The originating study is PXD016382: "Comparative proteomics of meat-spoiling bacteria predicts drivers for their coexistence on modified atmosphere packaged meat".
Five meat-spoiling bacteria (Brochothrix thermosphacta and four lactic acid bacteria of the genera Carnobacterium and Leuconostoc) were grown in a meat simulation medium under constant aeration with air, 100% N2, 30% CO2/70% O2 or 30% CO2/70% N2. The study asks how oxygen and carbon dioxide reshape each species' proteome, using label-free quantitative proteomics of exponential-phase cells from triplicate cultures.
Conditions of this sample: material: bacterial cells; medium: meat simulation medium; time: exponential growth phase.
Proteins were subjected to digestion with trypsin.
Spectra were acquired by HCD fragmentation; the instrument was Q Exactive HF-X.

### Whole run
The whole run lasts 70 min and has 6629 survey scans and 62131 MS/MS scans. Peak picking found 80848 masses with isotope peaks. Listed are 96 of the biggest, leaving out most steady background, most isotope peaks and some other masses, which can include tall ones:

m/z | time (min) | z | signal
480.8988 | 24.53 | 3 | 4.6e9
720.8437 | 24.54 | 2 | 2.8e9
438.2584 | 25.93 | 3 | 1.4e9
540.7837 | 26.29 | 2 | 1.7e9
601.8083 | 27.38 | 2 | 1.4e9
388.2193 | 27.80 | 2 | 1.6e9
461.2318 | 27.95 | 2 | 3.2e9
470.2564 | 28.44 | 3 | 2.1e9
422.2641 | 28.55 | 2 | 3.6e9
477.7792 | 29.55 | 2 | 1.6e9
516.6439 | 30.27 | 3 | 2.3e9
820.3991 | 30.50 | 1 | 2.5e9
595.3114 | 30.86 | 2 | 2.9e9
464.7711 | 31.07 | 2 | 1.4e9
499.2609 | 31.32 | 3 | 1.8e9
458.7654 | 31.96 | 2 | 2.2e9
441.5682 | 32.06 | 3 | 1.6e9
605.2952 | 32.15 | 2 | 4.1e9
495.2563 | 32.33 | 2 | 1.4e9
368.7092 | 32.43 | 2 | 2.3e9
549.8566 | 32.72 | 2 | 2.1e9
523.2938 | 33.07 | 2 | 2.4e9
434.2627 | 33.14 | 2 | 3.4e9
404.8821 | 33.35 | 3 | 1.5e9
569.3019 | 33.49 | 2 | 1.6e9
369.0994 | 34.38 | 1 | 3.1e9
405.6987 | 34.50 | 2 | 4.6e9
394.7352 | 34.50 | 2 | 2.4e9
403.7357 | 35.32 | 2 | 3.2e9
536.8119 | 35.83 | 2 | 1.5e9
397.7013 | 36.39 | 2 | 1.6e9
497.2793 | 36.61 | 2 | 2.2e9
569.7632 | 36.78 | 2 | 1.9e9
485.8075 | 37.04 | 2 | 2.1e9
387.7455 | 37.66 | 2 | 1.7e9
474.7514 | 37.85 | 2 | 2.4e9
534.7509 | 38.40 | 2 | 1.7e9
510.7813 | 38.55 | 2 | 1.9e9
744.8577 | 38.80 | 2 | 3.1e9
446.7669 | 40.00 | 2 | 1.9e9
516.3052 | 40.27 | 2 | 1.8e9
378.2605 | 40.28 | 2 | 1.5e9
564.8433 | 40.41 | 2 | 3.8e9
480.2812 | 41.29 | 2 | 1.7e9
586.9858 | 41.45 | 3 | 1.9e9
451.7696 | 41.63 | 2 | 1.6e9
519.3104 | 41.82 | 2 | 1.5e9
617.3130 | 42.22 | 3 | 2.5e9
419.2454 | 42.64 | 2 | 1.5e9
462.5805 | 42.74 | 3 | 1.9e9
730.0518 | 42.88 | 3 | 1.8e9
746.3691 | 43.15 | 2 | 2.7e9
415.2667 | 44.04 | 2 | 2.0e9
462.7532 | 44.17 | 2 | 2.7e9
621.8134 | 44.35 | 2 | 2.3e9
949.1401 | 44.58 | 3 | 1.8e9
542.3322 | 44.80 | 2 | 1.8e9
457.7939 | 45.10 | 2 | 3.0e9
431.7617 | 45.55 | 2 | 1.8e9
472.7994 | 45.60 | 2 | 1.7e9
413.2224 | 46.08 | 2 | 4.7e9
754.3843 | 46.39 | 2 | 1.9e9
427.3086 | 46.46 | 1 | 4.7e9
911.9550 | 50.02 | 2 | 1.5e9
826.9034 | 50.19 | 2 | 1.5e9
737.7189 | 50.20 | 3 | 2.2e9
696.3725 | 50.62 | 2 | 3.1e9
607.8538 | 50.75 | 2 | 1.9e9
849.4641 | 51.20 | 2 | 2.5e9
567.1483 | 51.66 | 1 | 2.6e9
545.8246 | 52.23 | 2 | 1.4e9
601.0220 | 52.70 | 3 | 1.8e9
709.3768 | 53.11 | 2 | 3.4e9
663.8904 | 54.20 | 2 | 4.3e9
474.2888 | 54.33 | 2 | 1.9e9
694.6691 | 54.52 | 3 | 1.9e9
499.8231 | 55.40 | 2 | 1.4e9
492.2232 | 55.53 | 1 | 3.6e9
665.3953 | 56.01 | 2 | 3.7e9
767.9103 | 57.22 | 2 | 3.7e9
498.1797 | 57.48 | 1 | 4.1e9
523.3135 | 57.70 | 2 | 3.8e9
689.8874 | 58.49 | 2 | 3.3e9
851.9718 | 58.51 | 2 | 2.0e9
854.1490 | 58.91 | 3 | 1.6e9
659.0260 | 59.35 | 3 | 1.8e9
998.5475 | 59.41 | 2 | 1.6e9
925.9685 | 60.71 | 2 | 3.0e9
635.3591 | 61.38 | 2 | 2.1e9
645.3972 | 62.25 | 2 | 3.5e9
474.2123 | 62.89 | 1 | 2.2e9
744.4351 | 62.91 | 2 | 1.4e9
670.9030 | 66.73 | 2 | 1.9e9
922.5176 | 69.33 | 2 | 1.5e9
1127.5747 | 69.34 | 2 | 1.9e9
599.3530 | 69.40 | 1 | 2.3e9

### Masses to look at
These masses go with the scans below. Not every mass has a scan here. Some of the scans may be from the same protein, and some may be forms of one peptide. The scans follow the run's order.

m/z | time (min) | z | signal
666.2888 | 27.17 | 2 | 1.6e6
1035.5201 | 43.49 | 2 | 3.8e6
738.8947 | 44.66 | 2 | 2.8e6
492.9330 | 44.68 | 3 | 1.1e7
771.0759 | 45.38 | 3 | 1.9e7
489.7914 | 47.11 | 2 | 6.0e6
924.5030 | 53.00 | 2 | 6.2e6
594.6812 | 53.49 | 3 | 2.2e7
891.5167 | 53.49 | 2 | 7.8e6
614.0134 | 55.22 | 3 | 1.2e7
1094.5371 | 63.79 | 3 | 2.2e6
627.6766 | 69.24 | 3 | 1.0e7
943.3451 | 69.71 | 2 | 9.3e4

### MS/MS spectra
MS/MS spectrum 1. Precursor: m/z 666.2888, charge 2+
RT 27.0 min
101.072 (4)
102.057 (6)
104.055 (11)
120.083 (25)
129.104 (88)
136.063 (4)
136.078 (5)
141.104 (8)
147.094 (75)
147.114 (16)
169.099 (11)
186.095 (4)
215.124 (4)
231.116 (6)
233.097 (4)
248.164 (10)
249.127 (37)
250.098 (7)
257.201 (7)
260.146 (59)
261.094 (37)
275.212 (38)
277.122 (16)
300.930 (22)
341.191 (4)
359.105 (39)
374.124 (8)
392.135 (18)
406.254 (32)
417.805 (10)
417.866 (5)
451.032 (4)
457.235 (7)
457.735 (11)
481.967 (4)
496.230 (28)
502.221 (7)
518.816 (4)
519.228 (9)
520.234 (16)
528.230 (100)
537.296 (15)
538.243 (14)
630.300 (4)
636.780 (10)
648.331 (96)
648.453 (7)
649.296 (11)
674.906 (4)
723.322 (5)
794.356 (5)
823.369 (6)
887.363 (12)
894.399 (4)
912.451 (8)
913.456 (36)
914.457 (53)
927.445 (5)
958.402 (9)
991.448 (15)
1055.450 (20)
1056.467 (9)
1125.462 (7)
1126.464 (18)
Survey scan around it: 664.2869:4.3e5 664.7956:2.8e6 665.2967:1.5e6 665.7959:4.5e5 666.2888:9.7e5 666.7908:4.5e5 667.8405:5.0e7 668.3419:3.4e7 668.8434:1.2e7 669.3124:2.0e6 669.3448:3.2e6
Fragment annotation:
102.057,imm E
104.055,imm M
120.083,imm F
129.104,y1-H2O
147.114,y1
248.164,y2
249.127,a2
277.122,b2
496.230,y9-CH4SO²⁺
519.228,y9-H2O²⁺
528.230,y9²⁺
887.363,y7
894.399,y8-CH4SO
958.402,y8
991.448,y9-CH4SO
1055.450,y9
Top hit: FEPASM(+15.99)M(+15.99)EETK
Reliability: 0.99

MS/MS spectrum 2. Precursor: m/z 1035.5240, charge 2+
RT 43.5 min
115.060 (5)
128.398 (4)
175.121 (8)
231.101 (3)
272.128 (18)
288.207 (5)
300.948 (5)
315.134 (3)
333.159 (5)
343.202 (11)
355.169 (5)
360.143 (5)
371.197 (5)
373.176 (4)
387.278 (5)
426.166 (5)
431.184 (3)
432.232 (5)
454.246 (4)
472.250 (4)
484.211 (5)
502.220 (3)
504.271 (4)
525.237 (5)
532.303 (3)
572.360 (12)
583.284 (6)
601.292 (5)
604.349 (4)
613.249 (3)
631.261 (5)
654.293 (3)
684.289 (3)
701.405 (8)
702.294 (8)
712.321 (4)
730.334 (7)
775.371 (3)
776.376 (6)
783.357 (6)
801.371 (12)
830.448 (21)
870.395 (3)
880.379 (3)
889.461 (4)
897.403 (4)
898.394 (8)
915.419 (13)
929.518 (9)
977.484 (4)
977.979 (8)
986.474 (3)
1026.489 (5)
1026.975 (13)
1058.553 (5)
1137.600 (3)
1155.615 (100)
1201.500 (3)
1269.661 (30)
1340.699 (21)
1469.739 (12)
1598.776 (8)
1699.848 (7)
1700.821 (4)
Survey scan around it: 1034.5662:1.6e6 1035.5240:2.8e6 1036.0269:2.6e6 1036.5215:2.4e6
Fragment annotation:
175.121,y1
231.101,int. TE
272.128,b3
288.207,y2
315.134,int. EAN
343.202,a4
360.143,int. TEE
371.197,b4
373.176,int. GDVT
387.278,y3
431.184,int. TEEA
472.250,b5
572.360,y5
583.284,b6-H2O
601.292,b6
701.405,y6
712.321,b7-H2O
730.334,b7
783.357,b8-H2O
801.371,b8
830.448,y7
897.403,b9-H2O
898.394,b9-NH3
915.419,b9
929.518,y8
1058.553,y9
1137.600,y10-H2O
1155.615,y10
1269.661,y11
1340.699,y12
1469.739,y13
1598.776,y14
1699.848,y15
Top hit: VGDVTEEANPEVEEGQVIR
Reliability: 0.90

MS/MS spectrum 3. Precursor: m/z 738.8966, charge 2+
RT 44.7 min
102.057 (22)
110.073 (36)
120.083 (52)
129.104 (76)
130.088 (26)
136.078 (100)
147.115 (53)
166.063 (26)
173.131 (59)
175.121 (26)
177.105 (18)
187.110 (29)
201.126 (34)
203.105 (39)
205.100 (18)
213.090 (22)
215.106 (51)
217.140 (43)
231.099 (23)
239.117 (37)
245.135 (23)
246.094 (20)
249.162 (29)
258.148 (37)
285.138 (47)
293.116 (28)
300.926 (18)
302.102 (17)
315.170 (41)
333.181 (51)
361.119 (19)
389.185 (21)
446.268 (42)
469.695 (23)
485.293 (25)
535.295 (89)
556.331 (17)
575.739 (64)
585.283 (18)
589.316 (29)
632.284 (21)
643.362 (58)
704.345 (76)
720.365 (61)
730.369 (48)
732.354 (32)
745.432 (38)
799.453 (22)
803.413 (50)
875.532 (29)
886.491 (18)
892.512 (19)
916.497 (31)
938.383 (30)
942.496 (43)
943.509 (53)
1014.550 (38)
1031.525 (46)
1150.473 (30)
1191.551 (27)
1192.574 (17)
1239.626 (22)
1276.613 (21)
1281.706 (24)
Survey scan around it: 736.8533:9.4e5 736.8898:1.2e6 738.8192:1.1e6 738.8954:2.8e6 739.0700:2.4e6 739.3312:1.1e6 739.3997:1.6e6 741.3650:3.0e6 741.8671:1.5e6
Fragment annotation:
110.073,imm H
120.083,imm F
129.104,y1-H2O
130.088,y1-NH3
136.078,imm Y
147.115,y1
249.162,a2
258.148,y2-NH3
389.185,int. PYQ
535.295,y4
585.283,b5
732.354,b6
745.432,y6
892.512,y7
942.496,b8
Top hit: YIGNHFPIPYQK
Reliability: 0.90
Probably mixed in: FGGGNILM(+15.99)KPAVAGSGVSAGGPVR [z=3] - y1 175.121, b2 205.100, y5 485.293, y6 556.331, y7 643.362, y9 799.453, y10 886.491, y11 943.509, y12 1014.550, y15 1281.706

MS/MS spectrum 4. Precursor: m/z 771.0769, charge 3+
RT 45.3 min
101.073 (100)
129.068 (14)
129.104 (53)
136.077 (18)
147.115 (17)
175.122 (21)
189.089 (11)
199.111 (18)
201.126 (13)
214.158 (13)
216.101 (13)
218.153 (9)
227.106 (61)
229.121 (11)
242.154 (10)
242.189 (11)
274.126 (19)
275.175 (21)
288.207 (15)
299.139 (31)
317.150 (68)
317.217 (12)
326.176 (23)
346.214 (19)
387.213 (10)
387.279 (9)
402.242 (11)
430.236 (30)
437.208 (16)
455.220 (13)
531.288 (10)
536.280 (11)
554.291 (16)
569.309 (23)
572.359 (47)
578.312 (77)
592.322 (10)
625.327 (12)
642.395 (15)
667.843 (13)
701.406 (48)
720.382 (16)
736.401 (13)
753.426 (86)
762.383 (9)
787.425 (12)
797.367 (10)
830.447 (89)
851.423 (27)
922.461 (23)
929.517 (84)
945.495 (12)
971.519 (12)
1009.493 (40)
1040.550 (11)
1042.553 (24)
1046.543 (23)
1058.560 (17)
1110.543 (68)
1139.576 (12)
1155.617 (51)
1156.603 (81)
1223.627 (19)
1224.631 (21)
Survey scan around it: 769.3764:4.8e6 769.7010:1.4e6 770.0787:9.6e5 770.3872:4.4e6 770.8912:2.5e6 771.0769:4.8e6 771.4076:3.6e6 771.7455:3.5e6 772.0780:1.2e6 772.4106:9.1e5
Against scan 2, this peptide measures about 241.18 Da heavier. The peaks in common include that scan's y2, y3, y5, y6, y7, y8, y9 and y10. Moved by the same mass: that scan's b7 to 971.519 (b9 here), b8 to 1042.553 (b10 here), b9 to 1156.603 (b11 here).
Fragment annotation:
101.073,imm Q
175.122,y1
242.189,b2
288.207,y2
326.176,int. PEV
387.279,y3
455.220,int. PEVE
569.309,y10-H2O²⁺
572.359,y5
578.312,y10²⁺
701.406,y6
830.447,y7
929.517,y8
971.519,b9
1040.550,y9-H2O
1042.553,b10
1058.560,y9
1139.576,b11-NH3
1155.617,y10
1156.603,b11
Top hit: LKVGDVTEEANPEVEEGQVIR
Reliability: 0.99
Probably mixed in: TSQITSAMQM(+15.99)VAGAK [z=2] - y1 147.115, b2 189.089, y2 218.153, y3 275.175, b3 317.150, y4 346.214, b4 430.236, b5 531.288, y6 592.322, y7 720.382, y8 851.423, y9 922.461, y10 1009.493, y11 1110.543, y12 1223.627

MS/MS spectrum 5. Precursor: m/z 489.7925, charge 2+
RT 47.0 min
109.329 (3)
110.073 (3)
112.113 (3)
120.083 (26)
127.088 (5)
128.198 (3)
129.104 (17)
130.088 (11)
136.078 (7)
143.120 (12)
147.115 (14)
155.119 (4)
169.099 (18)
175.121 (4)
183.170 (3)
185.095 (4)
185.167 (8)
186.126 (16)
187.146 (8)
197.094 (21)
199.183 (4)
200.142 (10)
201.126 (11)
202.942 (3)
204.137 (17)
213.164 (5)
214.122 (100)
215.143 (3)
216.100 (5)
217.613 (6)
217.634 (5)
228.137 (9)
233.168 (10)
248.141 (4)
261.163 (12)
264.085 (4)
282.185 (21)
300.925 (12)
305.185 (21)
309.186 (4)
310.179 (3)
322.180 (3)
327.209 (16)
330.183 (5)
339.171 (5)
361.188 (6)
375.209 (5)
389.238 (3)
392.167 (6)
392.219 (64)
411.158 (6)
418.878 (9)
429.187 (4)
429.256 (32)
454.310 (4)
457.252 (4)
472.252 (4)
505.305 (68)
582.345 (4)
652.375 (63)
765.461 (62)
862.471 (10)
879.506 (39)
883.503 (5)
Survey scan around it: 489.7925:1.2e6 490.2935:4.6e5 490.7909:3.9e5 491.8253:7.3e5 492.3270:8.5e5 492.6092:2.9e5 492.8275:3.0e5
Fragment annotation:
120.083,imm F
129.104,y1-H2O
130.088,y1-NH3
147.115,y1
186.126,a2
197.094,b2-NH3
200.142,int. NL-CO
201.126,int. IS
204.137,y2
214.122,b2
228.137,int. NL
233.168,int. LF-CO
261.163,int. LF
305.185,y3
310.179,b3-NH3
327.209,b3
375.209,int. NLF
392.219,y4
457.252,b4-NH3
505.305,y5
652.375,y6
765.461,y7
862.471,y8-NH3
879.506,y8
Top hit: VNLFISTGK
Reliability: 0.99

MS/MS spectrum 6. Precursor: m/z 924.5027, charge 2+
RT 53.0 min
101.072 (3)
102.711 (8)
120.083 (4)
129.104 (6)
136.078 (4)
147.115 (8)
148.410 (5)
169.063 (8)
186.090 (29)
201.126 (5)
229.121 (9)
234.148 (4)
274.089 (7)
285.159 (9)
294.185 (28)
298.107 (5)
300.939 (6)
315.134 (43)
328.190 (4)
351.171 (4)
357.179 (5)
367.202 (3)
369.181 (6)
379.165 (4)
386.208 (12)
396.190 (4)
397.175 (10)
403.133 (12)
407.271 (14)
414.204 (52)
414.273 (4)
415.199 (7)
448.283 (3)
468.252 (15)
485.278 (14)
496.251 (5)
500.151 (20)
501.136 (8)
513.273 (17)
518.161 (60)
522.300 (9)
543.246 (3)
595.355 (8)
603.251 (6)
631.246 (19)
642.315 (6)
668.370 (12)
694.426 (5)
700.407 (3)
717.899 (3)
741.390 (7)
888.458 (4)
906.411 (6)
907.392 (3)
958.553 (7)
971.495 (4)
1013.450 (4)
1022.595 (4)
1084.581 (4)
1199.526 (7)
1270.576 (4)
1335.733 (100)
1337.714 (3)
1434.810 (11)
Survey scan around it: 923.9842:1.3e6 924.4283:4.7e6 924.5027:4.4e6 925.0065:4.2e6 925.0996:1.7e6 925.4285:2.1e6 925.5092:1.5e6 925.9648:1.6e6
Fragment annotation:
101.072,imm Q
120.083,imm F
129.104,y1-H2O
147.115,y1
169.063,b2-NH3
186.090,b2
201.126,int. IS
229.121,int. EV
234.148,y2
298.107,b3-NH3
315.134,b3
328.190,int. EVV
357.179,int. QEV
386.208,a4
396.190,b4-H2O
397.175,b4-NH3
414.204,b4
448.283,y4
485.278,a5
496.251,b5-NH3
513.273,b5
543.246,int. PSETQ
595.355,y5
642.315,int. PSETQV
668.370,y12²⁺
694.426,y6
717.899,y13²⁺
1022.595,y9
1335.733,y12
1434.810,y13
Top hit: GQEVVPSETQVVFTISK
Reliability: 0.99

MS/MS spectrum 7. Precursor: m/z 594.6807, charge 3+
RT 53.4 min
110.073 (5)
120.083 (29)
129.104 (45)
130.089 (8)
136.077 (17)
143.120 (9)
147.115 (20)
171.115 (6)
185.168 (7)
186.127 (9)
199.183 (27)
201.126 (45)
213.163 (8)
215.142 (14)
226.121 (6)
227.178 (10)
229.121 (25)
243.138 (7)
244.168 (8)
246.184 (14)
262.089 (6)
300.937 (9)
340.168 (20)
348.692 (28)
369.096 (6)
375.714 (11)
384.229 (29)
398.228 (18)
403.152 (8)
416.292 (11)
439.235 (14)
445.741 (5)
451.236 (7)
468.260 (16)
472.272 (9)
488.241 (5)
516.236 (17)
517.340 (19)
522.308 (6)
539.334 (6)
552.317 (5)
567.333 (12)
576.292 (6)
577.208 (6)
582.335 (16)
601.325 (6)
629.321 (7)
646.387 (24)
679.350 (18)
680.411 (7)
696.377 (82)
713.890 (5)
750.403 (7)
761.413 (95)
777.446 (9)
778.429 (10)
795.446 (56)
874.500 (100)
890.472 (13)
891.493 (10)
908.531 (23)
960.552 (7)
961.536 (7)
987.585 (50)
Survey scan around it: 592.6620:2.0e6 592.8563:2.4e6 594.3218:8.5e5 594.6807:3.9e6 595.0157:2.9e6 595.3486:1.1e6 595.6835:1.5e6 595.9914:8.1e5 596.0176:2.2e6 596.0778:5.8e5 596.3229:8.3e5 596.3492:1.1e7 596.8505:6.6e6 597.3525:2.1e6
Fragment annotation:
129.104,y1-H2O
130.089,y1-NH3
143.120,int. GL-CO
147.115,y1
171.115,int. GL
185.168,int. VL-CO
199.183,int. LI-CO
201.126,a2
213.163,int. VL
226.121,int. PQ
227.178,int. LI
229.121,b2
246.184,y2
340.168,int. PQN
348.692,b6²⁺
398.228,b7²⁺
403.152,int. DETG
416.292,y4
439.235,int. PQNV
468.260,int. KPQN
517.340,y5
582.335,b5
646.387,y6
679.350,b6-NH3
696.377,b6
761.413,y7
795.446,b7
874.500,y8
908.531,b8
987.585,y9
Top hit: DLKPQNVLIDETGLVK
Reliability: 0.99

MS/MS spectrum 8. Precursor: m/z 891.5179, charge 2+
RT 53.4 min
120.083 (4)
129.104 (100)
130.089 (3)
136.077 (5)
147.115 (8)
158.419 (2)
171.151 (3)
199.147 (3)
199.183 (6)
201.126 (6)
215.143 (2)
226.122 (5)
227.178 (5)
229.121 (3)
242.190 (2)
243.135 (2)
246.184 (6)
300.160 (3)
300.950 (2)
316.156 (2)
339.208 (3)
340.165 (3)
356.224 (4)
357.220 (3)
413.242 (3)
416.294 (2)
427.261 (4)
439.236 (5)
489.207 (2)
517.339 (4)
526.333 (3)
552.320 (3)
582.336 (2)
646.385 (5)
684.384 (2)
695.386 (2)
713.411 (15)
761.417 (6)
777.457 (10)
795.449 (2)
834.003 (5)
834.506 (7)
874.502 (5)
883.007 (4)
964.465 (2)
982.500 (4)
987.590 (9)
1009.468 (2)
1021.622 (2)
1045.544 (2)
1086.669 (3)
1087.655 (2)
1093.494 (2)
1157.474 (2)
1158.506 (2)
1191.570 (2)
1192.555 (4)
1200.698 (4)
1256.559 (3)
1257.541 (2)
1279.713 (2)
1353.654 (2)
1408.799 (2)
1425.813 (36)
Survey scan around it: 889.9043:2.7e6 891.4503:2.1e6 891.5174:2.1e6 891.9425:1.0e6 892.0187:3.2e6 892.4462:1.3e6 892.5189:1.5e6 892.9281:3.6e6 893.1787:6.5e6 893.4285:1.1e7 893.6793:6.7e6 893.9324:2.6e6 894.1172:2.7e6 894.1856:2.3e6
The same neutral mass as scan 7, at another charge and at about the same time. The peaks in common include that scan's y1, y2, y4, y5, y6, y7, y8 and y9.
Fragment annotation:
129.104,y1-H2O
130.089,y1-NH3
147.115,y1
201.126,a2
229.121,b2
246.184,y2
339.208,b3-H2O
340.165,int. PQN
357.220,b3
416.294,y4
439.236,int. PQNV
517.339,y5
552.320,int. PQNVL
582.336,b5
646.385,y6
713.411,y13²⁺
761.417,y7
777.457,y14²⁺
795.449,b7
834.003,y15²⁺
834.506,y15²⁺ 13C
874.502,y8
883.007,p-NH3²⁺
987.590,y9
1021.622,b9
1086.669,y10
1200.698,y11
1408.799,y13-NH3
1425.813,y13
Top hit: DLKPQNVLIDETGLVK
Reliability: 0.99

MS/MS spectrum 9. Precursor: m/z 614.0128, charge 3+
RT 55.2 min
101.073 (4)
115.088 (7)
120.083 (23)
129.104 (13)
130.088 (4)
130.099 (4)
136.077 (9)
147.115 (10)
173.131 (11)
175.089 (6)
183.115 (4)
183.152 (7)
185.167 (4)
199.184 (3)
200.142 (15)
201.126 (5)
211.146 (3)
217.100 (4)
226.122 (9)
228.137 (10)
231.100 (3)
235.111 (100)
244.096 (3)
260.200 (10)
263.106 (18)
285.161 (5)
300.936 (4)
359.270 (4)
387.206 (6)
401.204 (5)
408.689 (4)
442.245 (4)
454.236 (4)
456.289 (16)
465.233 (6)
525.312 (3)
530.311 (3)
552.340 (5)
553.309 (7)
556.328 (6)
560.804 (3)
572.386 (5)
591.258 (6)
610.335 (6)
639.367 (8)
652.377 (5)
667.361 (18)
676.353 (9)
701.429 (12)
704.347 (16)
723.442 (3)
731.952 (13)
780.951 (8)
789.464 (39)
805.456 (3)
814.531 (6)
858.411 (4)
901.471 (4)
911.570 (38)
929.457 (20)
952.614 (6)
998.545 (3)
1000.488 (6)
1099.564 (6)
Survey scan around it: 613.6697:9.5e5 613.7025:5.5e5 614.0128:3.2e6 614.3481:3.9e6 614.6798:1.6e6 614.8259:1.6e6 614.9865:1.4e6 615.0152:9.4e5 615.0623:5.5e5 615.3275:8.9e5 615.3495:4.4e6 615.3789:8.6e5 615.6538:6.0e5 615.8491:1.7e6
Fragment annotation:
101.073,imm Q
120.083,imm F
129.104,y1-H2O
130.088,y1-NH3
147.115,y1
183.152,int. IP-CO
211.146,int. IP
226.122,int. PQ
235.111,a2
244.096,int. EN
260.200,y2
263.106,b2
359.270,y3
401.204,b7²⁺
442.245,int. DGRI
454.236,int. PLEN
456.289,y8²⁺
465.233,b8²⁺
553.309,int. PLENV
572.386,y5
591.258,b5
652.377,int. PLENVV
676.353,a6
701.429,y6
704.347,b6
723.442,y13-NH3²⁺
731.952,y13²⁺
780.951,y14-NH3²⁺
789.464,y14²⁺
901.471,a8
911.570,y8
929.457,b8
Top hit: DFDGRIPQPLENVVLK
Reliability: 0.99

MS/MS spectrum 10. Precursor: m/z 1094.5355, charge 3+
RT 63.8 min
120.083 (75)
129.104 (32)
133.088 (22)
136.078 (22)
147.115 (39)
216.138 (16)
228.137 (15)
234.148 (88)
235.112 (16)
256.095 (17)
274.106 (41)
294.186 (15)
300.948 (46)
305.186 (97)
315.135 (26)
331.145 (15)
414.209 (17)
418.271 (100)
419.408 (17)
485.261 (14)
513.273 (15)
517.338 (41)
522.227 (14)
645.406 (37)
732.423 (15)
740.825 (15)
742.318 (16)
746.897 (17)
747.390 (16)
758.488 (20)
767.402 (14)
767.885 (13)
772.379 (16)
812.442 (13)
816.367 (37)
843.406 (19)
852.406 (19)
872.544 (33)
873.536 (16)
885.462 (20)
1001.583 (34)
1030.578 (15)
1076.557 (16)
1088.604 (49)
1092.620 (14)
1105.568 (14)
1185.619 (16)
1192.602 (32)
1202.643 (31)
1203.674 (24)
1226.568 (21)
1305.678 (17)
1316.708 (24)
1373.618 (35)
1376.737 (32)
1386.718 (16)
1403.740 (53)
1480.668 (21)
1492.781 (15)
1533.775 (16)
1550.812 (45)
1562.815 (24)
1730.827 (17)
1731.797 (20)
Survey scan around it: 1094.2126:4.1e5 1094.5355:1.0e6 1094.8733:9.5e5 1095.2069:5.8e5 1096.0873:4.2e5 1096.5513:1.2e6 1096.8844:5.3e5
Fragment annotation:
120.083,imm F
129.104,y1-H2O
136.078,imm Y
147.115,y1
216.138,y2-H2O
228.137,int. NL
234.148,y2
235.112,int. FS
256.095,b3-H2O
274.106,b3
305.186,y3
418.271,y4
517.338,y5
522.227,b5
645.406,y6
742.318,b7
758.488,y7
767.402,y14-NH3²⁺
816.367,b15²⁺
872.544,y8
1001.583,y9
1088.604,y10
1185.619,y11-NH3
1202.643,y11
1226.568,b11
1316.708,y12
1373.618,b12
1386.718,y13-NH3
1403.740,y13
1533.775,y14-NH3
1550.812,y14
1730.827,b16
Top hit: ASDFTGYFSHLFSNGVFSNNSENLQVLASK at M+1
Reliability: 0.60
Other possibilities: ASDFTGYFSHLFSN(+0.98)GVFSNNSENLQVLASK 0.40
The extra dalton could be deamidation or an isotope peak.

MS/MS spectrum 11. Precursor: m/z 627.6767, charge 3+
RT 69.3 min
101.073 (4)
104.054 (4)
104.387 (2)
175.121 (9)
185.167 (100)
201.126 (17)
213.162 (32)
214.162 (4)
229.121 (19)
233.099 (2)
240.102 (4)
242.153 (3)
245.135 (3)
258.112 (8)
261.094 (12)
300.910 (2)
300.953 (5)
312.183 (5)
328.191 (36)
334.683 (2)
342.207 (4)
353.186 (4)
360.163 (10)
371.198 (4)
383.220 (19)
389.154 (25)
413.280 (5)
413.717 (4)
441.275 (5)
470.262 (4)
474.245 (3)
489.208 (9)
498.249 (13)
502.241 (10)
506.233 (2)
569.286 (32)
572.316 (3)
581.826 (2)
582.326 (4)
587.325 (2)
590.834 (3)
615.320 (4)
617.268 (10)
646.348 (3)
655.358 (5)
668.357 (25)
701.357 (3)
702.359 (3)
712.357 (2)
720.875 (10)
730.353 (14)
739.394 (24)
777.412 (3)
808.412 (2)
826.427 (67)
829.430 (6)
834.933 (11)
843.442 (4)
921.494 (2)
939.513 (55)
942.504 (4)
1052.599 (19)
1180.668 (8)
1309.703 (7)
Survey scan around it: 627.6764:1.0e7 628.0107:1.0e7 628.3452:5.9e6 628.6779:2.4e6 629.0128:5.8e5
Fragment annotation:
101.073,imm Q
104.054,imm M
175.121,y1
185.167,a2
201.126,int. LS
213.162,b2
229.121,int. ID
233.099,int. ME-CO
240.102,int. EQ-H2O
242.153,int. QI
245.135,int. IM
258.112,int. EQ
261.094,int. ME
312.183,y2
328.191,b3
334.683,y6²⁺
342.207,int. IDI
353.186,int. EQI-H2O
360.163,int. DIM
371.198,int. EQI
383.220,y3
389.154,int. MEQ
413.280,a4
413.717,y8²⁺
441.275,b4
470.262,y9²⁺
489.208,int. DIME
498.249,y4
502.241,int. IMEQ
569.286,y5
572.316,b5
581.826,y11-H2O²⁺
582.326,y11-NH3²⁺
590.834,y11²⁺
646.348,y12-H2O²⁺
655.358,y12²⁺
668.357,y6
701.357,b6
712.357,y13-NH3²⁺
720.875,y13²⁺
739.394,y7
777.412,y14²⁺
808.412,y8-H2O
826.427,y8
829.430,b7
834.933,y15²⁺
921.494,y9-H2O
939.513,y9
942.504,b8
1052.599,y10
1180.668,y11
1309.703,y12
Top hit: VIDIMEQILSAVADAHR
Reliability: 0.99

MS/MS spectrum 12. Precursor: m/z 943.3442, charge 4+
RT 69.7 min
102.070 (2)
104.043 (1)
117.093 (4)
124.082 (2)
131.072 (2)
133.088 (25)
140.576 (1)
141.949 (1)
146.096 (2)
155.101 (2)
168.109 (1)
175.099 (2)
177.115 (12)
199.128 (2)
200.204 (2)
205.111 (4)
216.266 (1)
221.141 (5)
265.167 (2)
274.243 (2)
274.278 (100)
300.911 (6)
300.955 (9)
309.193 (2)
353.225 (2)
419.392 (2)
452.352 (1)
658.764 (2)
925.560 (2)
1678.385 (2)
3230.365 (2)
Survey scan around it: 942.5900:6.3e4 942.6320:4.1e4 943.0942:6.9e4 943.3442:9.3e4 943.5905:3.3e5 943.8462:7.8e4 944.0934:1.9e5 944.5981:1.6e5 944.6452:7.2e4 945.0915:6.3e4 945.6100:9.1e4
Fragment annotation: no assignments
Top hit: unidentified

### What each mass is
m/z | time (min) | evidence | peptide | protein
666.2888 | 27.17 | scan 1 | FEPASM(+15.99)M(+15.99)EETK | pknB
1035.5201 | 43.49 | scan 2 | VGDVTEEANPEVEEGQVIR | pknB
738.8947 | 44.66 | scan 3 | YIGNHFPIPYQK | pknB
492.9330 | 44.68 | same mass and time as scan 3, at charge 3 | YIGNHFPIPYQK | pknB
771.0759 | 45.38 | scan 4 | LKVGDVTEEANPEVEEGQVIR | pknB
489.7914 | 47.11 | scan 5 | VNLFISTGK | pknB
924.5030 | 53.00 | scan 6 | GQEVVPSETQVVFTISK | pknB
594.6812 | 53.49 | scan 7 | DLKPQNVLIDETGLVK | pknB
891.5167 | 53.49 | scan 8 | DLKPQNVLIDETGLVK | pknB
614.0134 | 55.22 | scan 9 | DFDGRIPQPLENVVLK | pknB
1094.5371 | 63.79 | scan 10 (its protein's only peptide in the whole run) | ASDFTGYFSHLFSNGVFSNNSENLQVLASK at M+1 (uncertain) | Baseplate upper protein immunoglobulin like domain-containing protein (A0AAW9JRI8) (rests on one peptide)
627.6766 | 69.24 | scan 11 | VIDIMEQILSAVADAHR | pknB
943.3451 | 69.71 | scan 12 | unlabelled | -

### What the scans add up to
- Scans 1, 2, 3, 4, 5, 6, 7, 8, 9 and 11: 9 peptides of non-specific serine/threonine protein kinase (pknB, A0AAW9JYJ3). These scans cover residues 99-127, 134-149, 232-247, 281-291, 381-401, 416-424 and 475-491 of its 674 residues.